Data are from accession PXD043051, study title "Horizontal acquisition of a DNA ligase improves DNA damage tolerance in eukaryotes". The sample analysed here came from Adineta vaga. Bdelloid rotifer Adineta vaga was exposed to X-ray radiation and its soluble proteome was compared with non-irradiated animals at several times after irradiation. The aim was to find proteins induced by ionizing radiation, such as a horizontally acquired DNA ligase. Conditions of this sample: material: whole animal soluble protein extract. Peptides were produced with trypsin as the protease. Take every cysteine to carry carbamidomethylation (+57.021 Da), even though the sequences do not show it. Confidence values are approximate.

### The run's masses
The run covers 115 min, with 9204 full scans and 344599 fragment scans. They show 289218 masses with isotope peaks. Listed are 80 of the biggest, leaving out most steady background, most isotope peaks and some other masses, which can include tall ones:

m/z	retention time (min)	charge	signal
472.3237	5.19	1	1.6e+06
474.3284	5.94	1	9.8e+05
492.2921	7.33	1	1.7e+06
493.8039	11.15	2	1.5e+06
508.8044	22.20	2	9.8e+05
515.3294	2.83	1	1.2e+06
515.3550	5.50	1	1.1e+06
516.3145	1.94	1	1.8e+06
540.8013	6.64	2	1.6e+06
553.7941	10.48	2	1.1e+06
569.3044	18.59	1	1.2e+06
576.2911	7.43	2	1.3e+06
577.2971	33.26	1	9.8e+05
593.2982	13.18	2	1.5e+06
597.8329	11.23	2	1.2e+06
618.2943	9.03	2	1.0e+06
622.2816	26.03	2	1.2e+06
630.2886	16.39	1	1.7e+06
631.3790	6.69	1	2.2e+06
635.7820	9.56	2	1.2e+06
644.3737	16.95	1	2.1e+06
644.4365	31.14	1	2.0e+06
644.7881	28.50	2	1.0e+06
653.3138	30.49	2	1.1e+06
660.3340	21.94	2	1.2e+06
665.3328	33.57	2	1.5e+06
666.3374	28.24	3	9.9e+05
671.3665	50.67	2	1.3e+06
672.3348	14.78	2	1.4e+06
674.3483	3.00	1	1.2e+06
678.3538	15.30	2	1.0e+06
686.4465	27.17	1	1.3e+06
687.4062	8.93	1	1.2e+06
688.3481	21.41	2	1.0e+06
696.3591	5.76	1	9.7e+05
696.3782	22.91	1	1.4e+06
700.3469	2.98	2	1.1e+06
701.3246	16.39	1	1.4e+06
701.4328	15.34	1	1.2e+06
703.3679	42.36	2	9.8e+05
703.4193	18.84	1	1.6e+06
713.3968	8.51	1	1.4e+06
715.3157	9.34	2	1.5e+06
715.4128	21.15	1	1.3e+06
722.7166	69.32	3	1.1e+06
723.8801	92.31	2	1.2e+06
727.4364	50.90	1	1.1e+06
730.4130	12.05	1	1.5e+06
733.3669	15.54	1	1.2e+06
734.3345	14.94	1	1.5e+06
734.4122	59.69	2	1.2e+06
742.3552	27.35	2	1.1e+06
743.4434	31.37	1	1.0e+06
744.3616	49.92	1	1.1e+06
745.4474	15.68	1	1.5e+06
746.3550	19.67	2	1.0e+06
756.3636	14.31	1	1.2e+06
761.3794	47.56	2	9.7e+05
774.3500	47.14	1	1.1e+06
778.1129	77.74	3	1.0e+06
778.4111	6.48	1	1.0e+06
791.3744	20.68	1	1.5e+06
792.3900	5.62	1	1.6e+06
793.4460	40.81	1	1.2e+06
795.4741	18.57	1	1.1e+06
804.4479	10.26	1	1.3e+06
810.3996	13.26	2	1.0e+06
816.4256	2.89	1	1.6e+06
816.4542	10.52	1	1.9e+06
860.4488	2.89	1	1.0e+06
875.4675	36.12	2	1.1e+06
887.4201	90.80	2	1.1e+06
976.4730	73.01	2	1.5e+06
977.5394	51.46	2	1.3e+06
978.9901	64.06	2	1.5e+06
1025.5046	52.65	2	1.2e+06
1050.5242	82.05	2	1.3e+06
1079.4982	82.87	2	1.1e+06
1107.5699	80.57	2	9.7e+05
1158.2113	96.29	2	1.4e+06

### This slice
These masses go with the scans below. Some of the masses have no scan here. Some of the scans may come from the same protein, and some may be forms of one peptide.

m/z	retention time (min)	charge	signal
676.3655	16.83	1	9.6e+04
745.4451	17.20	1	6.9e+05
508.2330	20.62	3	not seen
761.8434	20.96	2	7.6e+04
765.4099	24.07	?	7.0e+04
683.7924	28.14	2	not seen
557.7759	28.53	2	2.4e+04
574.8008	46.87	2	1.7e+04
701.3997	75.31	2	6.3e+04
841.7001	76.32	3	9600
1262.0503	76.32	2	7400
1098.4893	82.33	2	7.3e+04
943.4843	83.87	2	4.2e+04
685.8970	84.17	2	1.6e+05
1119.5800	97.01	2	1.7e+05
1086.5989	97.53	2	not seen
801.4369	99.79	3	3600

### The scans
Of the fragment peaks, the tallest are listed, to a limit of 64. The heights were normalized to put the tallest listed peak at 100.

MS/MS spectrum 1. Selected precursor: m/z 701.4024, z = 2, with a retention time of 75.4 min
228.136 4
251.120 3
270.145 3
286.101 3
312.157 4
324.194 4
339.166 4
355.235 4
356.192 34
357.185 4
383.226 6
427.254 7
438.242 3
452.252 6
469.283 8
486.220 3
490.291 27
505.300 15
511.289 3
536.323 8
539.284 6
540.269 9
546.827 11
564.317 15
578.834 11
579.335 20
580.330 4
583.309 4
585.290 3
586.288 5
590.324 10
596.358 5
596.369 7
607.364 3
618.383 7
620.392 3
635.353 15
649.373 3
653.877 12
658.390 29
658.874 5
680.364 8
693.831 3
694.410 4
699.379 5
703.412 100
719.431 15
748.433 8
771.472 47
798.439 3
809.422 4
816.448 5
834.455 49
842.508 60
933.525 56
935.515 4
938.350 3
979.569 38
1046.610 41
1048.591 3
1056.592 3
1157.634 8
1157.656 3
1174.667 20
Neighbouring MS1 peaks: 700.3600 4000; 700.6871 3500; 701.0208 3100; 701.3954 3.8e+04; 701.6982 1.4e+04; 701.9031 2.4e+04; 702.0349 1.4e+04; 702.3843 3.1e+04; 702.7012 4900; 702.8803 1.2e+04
Ranked matches: {"NLQLVDTLSSIAK": 0.99}
Ions assigned: 228.136 is b(2), 339.166 is b(3)-17, 355.235 is int(LQL), 356.192 is b(3), 452.252 is b(4)-17, 469.283 is b(4), 505.300 is y(5), 578.834 is y(11)-18^2, 618.383 is y(6), 719.431 is y(7), 816.448 is y(8)-18, 834.455 is y(8), 933.525 is y(9), 1046.610 is y(10), 1157.634 is y(11)-17, 1174.667 is y(11)

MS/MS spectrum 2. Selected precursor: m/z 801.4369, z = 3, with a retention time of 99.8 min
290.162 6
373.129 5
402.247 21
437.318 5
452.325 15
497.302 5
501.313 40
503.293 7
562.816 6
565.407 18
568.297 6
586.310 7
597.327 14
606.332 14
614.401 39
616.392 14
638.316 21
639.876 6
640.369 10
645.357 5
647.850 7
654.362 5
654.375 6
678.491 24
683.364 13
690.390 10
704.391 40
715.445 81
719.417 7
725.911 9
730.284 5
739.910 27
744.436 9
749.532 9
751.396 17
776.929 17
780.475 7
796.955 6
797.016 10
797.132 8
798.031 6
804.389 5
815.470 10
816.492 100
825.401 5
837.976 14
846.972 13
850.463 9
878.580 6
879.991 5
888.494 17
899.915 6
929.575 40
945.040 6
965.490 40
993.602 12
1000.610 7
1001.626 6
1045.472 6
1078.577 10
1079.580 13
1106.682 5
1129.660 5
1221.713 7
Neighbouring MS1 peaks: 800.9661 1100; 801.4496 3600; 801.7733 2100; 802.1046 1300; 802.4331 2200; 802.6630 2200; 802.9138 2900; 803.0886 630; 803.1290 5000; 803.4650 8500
Ranked matches: {"ETLELKPAIESLLDVLNTFEK": 0.90}
Ions assigned: 562.816 is b(10)^2, 568.297 is b(5)-18, 586.310 is b(5), 597.327 is b(11)-18^2, 606.332 is b(11)^2, 638.316 is y(5), 654.362 is b(12)-17^2, 719.417 is b(13)^2, 751.396 is y(6), 776.929 is b(14)^2, 850.463 is y(7), 965.490 is y(8), 1078.577 is y(9)

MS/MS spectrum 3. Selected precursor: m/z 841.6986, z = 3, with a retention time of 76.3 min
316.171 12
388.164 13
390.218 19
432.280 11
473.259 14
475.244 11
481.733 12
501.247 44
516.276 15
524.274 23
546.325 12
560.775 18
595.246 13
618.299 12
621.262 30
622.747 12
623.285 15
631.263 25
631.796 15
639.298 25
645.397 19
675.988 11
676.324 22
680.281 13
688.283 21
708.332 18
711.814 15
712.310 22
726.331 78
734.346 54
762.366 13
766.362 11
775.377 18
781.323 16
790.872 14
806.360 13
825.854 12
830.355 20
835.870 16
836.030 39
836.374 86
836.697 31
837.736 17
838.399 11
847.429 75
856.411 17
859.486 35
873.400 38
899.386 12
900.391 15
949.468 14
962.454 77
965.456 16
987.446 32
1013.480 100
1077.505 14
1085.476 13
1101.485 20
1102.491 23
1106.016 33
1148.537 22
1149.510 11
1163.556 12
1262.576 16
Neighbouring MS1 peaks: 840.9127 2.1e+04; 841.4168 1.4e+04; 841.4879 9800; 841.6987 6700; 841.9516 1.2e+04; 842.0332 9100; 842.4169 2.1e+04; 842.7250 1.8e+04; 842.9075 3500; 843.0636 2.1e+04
Ranked matches: {"GDRYELLDWNCNNFSDEFTK": 0.99}
Ions assigned: 481.733 is b(8)^2, 524.274 is y(4), 621.262 is b(5), 622.747 is y(10)-17^2, 623.285 is b(10)-17^2, 631.263 is y(10)^2, 631.796 is b(10)^2, 639.298 is y(5), 688.283 is y(11)^2, 711.814 is b(11)^2, 712.310 is b(11)^2 M+1, 726.331 is y(6), 734.346 is b(6), 781.323 is y(12)^2, 825.854 is b(13)^2, 836.030 is prec-17^3, 847.429 is b(7), 873.400 is y(7), 899.386 is b(14)^2, 962.454 is b(8), 987.446 is y(8), 1101.485 is y(9), 1102.491 is y(9) M+1, 1148.537 is b(9), 1262.576 is b(10)

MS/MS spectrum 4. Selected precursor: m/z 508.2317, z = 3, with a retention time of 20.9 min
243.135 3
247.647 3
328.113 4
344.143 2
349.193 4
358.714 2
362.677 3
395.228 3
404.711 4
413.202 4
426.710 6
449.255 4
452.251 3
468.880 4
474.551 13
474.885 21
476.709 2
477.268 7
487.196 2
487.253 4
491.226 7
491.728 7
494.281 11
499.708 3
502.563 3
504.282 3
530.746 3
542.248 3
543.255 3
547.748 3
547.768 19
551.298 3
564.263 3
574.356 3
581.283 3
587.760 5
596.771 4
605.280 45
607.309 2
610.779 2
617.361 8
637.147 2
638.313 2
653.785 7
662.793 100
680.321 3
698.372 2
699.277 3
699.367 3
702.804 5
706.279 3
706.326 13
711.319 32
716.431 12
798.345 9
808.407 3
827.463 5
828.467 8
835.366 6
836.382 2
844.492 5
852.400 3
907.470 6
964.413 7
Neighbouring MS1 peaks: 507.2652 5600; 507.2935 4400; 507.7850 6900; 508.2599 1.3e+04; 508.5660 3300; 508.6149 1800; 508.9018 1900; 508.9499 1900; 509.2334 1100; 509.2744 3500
Ranked matches: no reliable match

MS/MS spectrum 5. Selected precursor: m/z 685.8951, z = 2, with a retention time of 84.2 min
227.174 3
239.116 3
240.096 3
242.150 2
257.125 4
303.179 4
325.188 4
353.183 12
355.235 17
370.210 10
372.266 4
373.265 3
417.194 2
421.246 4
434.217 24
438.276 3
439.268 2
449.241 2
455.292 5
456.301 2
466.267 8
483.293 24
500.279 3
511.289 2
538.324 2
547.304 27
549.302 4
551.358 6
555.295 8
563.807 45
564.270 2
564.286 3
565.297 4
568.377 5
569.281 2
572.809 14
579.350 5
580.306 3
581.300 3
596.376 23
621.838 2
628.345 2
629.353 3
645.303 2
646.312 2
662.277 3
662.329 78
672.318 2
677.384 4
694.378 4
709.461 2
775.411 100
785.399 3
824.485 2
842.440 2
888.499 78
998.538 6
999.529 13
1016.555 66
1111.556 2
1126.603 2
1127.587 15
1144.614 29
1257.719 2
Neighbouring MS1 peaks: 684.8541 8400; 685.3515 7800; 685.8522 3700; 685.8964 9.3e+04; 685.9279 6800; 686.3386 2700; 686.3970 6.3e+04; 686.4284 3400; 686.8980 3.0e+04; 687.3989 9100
Ranked matches: {"QLQLLLDDRTR": 0.98}
Ions assigned: 227.174 is int(LL), 242.150 is b(2), 353.183 is b(3)-17, 355.235 is int(LQL), 370.210 is b(3), 466.267 is b(4)-17, 483.293 is b(4), 547.304 is y(4), 579.350 is b(5)-17, 596.376 is b(5), 645.303 is y(5)-17, 662.329 is y(5), 677.384 is prec-17^2, 709.461 is b(6), 775.411 is y(6), 824.485 is b(7), 888.499 is y(7)

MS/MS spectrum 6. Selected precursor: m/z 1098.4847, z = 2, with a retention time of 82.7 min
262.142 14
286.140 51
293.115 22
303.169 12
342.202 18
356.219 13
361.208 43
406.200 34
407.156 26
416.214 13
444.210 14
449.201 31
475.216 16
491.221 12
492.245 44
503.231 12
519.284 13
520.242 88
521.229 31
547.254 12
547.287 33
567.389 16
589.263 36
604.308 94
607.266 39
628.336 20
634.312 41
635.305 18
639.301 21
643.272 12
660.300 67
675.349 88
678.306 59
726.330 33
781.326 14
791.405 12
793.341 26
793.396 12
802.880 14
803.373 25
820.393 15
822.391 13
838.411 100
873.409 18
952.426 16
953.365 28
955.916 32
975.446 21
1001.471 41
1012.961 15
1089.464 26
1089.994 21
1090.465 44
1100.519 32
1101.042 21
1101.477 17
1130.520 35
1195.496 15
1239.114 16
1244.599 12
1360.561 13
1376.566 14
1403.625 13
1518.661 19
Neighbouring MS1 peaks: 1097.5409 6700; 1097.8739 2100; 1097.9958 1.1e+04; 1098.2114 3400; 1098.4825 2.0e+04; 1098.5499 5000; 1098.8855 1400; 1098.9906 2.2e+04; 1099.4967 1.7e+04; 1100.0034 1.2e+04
Ranked matches: {"YELLDWNCNNFSDEFTK selected as M+1": 0.75, "YELLDWN[Deamidated]CNNFSDEFTK": 0.10}
Either deamidation, or the instrument picked a heavier isotope.
Ions assigned, taking the likeliest candidate: 293.115 is b(2), 406.200 is b(3), 519.284 is b(4), 634.312 is b(5), 639.301 is y(5), 726.330 is y(6), 781.326 is y(12)^2, 820.393 is b(6), 873.409 is y(7), 1089.464 is prec-17^2

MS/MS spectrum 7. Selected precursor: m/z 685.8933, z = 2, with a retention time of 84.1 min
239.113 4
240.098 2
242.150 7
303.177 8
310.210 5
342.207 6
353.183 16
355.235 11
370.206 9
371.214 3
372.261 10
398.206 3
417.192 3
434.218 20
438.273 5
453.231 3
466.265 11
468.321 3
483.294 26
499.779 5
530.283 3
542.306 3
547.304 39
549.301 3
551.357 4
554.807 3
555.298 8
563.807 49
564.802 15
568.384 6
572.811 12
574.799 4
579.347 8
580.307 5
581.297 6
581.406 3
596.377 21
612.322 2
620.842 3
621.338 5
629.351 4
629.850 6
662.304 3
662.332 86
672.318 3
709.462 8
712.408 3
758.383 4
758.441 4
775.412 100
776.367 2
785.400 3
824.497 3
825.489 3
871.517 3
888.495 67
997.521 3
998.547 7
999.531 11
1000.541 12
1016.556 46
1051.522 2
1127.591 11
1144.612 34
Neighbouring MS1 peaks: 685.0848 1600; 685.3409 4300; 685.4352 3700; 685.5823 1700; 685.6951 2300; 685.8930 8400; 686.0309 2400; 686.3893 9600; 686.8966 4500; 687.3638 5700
The same precursor as scan 5 and at about the same time. Recurring here: scan 5's b(4), b(5), b(6), b(7), y(4), y(5), y(6) and y(7).
Ranked matches: {"QLQLLLDDRTR": 0.99}
Ions assigned: 242.150 is b(2), 342.207 is int(LLD), 353.183 is b(3)-17, 355.235 is int(LQL), 370.206 is b(3), 466.265 is b(4)-17, 468.321 is int(LQLL), 483.294 is b(4), 547.304 is y(4), 568.384 is a(5), 579.347 is b(5)-17, 596.377 is b(5), 662.332 is y(5), 709.462 is b(6), 758.383 is y(6)-17, 775.412 is y(6), 824.497 is b(7), 888.495 is y(7)

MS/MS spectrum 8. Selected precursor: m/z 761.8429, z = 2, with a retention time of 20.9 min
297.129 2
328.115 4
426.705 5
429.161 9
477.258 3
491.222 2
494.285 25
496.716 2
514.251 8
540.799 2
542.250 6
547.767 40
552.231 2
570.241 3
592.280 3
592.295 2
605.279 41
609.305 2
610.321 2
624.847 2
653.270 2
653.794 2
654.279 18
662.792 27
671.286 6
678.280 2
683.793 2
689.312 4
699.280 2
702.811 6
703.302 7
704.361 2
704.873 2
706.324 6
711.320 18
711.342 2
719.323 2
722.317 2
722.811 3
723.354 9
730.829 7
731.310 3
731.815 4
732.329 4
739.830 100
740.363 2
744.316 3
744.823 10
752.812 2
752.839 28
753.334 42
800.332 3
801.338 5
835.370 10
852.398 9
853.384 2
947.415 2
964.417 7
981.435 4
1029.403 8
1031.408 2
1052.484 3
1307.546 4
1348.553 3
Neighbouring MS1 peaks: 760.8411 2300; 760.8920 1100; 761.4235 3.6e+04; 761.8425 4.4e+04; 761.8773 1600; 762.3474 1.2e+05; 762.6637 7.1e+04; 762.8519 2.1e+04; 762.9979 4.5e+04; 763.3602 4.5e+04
Ranked matches: no reliable match

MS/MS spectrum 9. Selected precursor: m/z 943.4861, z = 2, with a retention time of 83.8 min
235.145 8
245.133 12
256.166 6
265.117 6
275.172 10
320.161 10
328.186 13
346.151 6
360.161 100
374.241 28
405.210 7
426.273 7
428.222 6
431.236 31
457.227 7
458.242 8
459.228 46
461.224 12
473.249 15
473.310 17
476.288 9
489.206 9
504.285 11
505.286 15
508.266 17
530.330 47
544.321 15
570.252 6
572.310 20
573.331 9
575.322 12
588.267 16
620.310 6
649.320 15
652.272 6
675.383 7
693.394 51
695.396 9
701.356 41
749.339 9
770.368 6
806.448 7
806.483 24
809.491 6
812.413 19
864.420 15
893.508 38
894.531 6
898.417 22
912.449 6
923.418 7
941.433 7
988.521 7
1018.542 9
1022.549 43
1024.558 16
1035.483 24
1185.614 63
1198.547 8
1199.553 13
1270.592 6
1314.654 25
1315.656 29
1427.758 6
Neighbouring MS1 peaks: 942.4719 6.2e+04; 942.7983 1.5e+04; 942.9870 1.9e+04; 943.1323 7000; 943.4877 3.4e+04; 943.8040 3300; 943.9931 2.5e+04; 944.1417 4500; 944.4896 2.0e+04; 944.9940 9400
Ranked matches: {"MLDVLEYESLYGVVQK": 0.99}
Ions assigned: 245.133 is b(2), 256.166 is int(GVV), 275.172 is y(2), 320.161 is int(YGV), 328.186 is int(LDV), 360.161 is b(3), 374.241 is y(3), 431.236 is a(4), 457.227 is int(DVLE), 459.228 is b(4), 473.310 is y(4), 530.330 is y(5), 544.321 is a(5), 572.310 is b(5), 649.320 is y(11)-17^2, 693.394 is y(6), 701.356 is b(6), 806.483 is y(7), 812.413 is y(14)-18^2, 864.420 is b(7), 893.508 is y(8), 1022.549 is y(9), 1185.614 is y(10), 1314.654 is y(11), 1315.656 is y(11) M+1, 1427.758 is y(12)

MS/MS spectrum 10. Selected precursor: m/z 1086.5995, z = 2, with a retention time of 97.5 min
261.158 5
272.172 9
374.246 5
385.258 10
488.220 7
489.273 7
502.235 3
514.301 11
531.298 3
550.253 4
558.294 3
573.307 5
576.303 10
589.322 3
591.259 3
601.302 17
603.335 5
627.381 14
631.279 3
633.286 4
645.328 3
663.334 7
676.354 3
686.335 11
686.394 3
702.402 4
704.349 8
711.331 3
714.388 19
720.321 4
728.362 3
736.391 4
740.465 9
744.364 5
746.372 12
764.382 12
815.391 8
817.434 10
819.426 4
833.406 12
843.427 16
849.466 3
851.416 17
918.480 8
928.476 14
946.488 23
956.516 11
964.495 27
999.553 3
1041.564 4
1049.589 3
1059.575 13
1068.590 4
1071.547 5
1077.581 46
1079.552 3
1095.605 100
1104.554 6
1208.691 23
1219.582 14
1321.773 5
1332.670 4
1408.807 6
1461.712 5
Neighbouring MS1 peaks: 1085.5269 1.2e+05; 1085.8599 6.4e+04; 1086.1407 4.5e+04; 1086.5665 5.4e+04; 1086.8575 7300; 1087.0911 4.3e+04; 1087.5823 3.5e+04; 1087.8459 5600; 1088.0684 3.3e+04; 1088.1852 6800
Ranked matches: {"FLLDSSTSLIPEEILELPR": 0.99}
Ions assigned: 261.158 is b(2), 272.172 is y(2), 374.246 is b(3), 385.258 is y(3), 489.273 is b(4), 514.301 is y(4), 558.294 is b(5)-18, 576.303 is b(5), 627.381 is y(5), 645.328 is b(6)-18, 663.334 is b(6), 736.391 is a(7), 740.465 is y(6), 746.372 is b(7)-18, 764.382 is b(7), 833.406 is b(8)-18, 851.416 is b(8), 946.488 is b(9)-18, 956.516 is y(17)^2, 964.495 is b(9), 1049.589 is a(10), 1059.575 is b(10)-18, 1077.581 is b(10), 1095.605 is y(9), 1208.691 is y(10), 1321.773 is y(11), 1408.807 is y(12)

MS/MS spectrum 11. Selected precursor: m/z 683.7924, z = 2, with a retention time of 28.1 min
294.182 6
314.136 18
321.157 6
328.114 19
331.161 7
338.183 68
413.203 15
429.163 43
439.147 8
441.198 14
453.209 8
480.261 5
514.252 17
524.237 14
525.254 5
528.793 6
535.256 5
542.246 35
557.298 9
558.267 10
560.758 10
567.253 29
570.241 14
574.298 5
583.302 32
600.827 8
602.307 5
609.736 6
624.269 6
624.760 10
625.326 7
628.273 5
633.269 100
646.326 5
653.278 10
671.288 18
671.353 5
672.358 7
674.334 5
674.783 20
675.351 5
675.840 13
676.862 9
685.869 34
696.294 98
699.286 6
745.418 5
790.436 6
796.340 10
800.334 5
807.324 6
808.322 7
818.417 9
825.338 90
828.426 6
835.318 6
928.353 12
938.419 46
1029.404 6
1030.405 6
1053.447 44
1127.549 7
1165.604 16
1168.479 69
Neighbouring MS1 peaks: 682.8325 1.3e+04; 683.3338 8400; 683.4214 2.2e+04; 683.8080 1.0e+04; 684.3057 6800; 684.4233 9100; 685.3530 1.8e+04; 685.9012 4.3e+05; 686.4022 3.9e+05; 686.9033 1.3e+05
Ranked matches: unassigned

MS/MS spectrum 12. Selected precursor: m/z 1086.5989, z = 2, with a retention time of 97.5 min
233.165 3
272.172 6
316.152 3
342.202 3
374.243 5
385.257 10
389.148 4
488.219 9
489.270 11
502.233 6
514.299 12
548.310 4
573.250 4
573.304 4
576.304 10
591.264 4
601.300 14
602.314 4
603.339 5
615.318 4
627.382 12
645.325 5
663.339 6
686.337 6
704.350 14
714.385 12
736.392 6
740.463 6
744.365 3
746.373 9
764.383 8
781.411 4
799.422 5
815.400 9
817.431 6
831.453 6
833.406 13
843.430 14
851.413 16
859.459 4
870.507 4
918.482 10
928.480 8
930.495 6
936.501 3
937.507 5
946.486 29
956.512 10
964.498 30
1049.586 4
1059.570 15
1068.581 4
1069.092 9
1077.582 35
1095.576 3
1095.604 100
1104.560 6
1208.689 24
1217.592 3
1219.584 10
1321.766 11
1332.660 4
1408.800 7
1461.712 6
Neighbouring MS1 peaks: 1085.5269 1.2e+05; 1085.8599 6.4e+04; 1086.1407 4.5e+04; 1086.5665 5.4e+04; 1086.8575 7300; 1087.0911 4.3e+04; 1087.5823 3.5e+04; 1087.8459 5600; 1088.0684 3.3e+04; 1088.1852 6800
Same precursor as scan 10 and at about the same time. The peaks in common include scan 10's y(4), y(5), y(6), y(9), y(10), y(11), y(12) and y(17)^2.
Ranked matches: {"FLLDSSTSLIPEEILELPR": 0.99}
Ions assigned: 233.165 is a(2), 272.172 is y(2), 316.152 is int(LDS), 342.202 is int(LLD), 374.243 is b(3), 385.257 is y(3), 489.270 is b(4), 514.299 is y(4), 548.310 is y(9)^2, 576.304 is b(5), 627.382 is y(5), 645.325 is b(6)-18, 663.339 is b(6), 736.392 is a(7), 740.463 is y(6), 746.373 is b(7)-18, 764.383 is b(7), 833.406 is b(8)-18, 851.413 is b(8), 936.501 is a(9), 946.486 is b(9)-18, 956.512 is y(17)^2, 964.498 is b(9), 1049.586 is a(10), 1059.570 is b(10)-18, 1077.582 is b(10), 1095.604 is y(9), 1208.689 is y(10), 1321.766 is y(11), 1408.800 is y(12)

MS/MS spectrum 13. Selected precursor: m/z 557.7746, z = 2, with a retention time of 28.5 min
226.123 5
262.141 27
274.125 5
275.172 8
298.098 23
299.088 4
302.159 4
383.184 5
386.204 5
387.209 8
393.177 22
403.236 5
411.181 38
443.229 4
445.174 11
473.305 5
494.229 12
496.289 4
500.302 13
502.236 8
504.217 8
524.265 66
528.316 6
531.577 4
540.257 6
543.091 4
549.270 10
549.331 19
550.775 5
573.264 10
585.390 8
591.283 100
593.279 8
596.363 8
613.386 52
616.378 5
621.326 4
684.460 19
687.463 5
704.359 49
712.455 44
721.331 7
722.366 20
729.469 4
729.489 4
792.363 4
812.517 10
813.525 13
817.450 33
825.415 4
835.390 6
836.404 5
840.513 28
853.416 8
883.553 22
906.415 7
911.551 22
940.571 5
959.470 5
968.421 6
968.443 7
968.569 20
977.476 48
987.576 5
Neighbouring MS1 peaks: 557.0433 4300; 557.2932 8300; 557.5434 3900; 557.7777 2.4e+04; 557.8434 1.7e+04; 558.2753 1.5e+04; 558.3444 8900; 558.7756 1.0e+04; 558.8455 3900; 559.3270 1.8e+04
Ranked matches: {"HCILPTMDK": 0.99}
Ions assigned: 262.141 is y(2), 274.125 is int(CI), 298.098 is b(2), 302.159 is b(5)-18^2, 383.184 is a(3), 387.209 is int(CIL), 393.177 is y(3), 411.181 is b(3), 445.174 is int(PTMD), 494.229 is y(4), 524.265 is b(4), 573.264 is y(5)-18, 591.283 is y(5), 621.326 is b(5), 704.359 is y(6), 722.366 is b(6), 817.450 is y(7), 825.415 is a(7), 835.390 is b(7)-18, 853.416 is b(7), 959.470 is y(8)-18, 968.443 is b(8), 977.476 is y(8)
Another precursor seems to contribute: RVMLLVQAGK/2 at m/z 557.84, with 275.172 is y(3), 500.302 is b(4), 613.386 is b(5), 712.455 is b(6), 840.513 is b(7), 911.551 is b(8), 968.569 is b(9)

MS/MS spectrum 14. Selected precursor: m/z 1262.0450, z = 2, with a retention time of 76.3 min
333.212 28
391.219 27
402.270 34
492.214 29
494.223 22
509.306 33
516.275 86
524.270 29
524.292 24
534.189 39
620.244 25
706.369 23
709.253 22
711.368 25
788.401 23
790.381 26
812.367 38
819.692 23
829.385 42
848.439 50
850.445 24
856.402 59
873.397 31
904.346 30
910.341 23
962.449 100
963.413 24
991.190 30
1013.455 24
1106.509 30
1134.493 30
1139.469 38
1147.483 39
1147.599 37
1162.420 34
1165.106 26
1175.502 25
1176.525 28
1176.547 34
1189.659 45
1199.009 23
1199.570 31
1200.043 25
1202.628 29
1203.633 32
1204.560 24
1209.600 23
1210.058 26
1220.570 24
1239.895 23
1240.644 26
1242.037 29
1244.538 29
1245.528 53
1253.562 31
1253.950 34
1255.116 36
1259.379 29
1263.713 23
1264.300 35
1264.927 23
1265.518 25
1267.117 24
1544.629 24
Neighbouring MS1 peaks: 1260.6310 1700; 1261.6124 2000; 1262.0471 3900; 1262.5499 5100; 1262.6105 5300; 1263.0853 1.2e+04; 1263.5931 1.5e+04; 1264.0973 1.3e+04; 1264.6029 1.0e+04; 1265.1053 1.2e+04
The same neutral mass as scan 3, at another charge and at about the same time. Recurring here: scan 3's b(8), y(4) and y(7).
Ranked matches: {"GDRYELLDWNCNNFSDEFTK": 0.60}
Ions assigned: 492.214 is b(4), 524.270 is y(4), 873.397 is y(7), 962.449 is b(8), 1544.629 is y(12)-17

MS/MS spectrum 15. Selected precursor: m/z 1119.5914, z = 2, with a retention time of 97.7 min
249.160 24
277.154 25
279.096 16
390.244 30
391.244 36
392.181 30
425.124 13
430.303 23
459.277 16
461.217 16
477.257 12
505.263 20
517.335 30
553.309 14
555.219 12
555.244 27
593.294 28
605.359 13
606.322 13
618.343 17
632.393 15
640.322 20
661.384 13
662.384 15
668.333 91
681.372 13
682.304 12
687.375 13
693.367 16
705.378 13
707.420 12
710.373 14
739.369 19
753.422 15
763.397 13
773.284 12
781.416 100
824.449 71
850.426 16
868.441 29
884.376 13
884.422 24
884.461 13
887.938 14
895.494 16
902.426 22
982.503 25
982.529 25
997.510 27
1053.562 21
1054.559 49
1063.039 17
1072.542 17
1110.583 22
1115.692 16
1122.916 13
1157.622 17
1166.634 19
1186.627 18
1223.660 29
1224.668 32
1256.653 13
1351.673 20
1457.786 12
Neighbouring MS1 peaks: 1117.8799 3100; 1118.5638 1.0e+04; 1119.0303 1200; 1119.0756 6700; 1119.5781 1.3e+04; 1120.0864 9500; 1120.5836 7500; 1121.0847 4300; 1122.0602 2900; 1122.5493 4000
Ranked matches: {"LYIYDISFGLASAYGSSLLGK": 0.99}
Ions assigned: 249.160 is a(2), 277.154 is b(2), 279.096 is int(YD), 390.244 is b(3), 392.181 is int(IYD), 430.303 is y(4), 505.263 is int(IYDI), 517.335 is y(5), 553.309 is b(4), 555.244 is int(YIYD), 661.384 is y(7), 668.333 is b(5), 753.422 is a(6), 763.397 is b(6)-18, 781.416 is b(6), 824.449 is y(8), 850.426 is b(7)-18, 868.441 is b(7), 895.494 is y(9), 982.529 is y(10), 997.510 is b(8)-18, 1053.562 is y(11), 1063.039 is y(20)^2, 1072.542 is b(9), 1110.583 is prec-18^2, 1166.634 is y(12), 1223.660 is y(13), 1224.668 is y(13) M+1, 1256.653 is b(11), 1457.786 is y(15)

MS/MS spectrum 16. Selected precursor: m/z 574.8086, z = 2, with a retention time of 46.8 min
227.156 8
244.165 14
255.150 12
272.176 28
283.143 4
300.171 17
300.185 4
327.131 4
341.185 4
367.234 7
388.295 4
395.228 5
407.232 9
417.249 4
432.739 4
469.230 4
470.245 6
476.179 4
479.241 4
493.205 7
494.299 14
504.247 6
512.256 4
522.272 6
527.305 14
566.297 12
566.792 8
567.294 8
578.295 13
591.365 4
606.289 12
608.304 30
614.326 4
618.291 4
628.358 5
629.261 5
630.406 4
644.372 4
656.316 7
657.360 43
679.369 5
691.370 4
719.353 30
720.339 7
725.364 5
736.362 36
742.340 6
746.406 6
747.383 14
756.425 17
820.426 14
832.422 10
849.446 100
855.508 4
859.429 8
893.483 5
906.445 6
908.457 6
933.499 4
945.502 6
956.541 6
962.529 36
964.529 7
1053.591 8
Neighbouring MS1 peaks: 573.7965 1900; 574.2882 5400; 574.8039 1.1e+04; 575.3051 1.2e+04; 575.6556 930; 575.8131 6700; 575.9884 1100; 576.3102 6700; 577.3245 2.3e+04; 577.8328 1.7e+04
Ranked matches: {"WLLQSNYPK": 0.99}
Ions assigned: 244.165 is y(2), 272.176 is a(2), 300.171 is b(2), 407.232 is y(3), 493.205 is int(QSNY), 504.247 is y(4)-17, 566.297 is prec-17^2, 608.304 is y(5), 725.364 is b(6)-17, 736.362 is y(6), 832.422 is y(7)-17, 849.446 is y(7), 945.502 is y(8)-17, 962.529 is y(8)

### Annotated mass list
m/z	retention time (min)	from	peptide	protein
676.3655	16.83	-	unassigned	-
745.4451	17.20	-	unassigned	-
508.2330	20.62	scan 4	unassigned	-
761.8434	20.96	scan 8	unassigned	-
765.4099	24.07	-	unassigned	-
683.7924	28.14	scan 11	unassigned	-
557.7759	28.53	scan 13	HCILPTMDK	PPPDE domain-containing protein (A0A814HFS8)
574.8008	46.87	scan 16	WLLQSNYPK	Aminopeptidase (A0A818NI52)
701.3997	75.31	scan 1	NLQLVDTLSSIAK	NADP-dependent oxidoreductase domain-containing protein (A0A815B063)
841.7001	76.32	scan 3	GDRYELLDWNCNNFSDEFTK	PPPDE domain-containing protein (A0A814HFS8)
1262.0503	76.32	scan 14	GDRYELLDWNCNNFSDEFTK (uncertain)	PPPDE domain-containing protein (A0A814HFS8), if the peptide is right
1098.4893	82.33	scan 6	YELLDWNCNNFSDEFTK selected as M+1 (uncertain)	PPPDE domain-containing protein (A0A814HFS8)
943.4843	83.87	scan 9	MLDVLEYESLYGVVQK	Aminopeptidase (A0A818NI52)
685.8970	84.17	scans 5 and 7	QLQLLLDDRTR	Uncharacterized protein (A0A816BC80)
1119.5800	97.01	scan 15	LYIYDISFGLASAYGSSLLGK	PPPDE domain-containing protein (A0A814HFS8)
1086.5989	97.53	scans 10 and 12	FLLDSSTSLIPEEILELPR	PPPDE domain-containing protein (A0A814HFS8)
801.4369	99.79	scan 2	ETLELKPAIESLLDVLNTFEK	Uncharacterized protein (A0A816BC80)

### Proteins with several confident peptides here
- Scans 2, 5 and 7: 2 peptides of Uncharacterized protein (XAT740_LOCUS48579, A0A816BC80, Adineta ricciae). These scans cover residues 67-77 and 91-111 of its 137 residues.
- Scans 3, 6, 10, 12, 13 and 15: 5 peptides of PPPDE domain-containing protein (XAT740_LOCUS13642, A0A814HFS8, Adineta ricciae). These scans cover residues 9-29, 99-137 and 194-202 of its 449 residues. Scan 14 may belong here too.
- Scans 9 and 16: 2 peptides of Aminopeptidase (JYZ213_LOCUS34868, A0A818NI52, Adineta steineri). These scans cover residues 585-593 and 765-780 of its 1026 residues.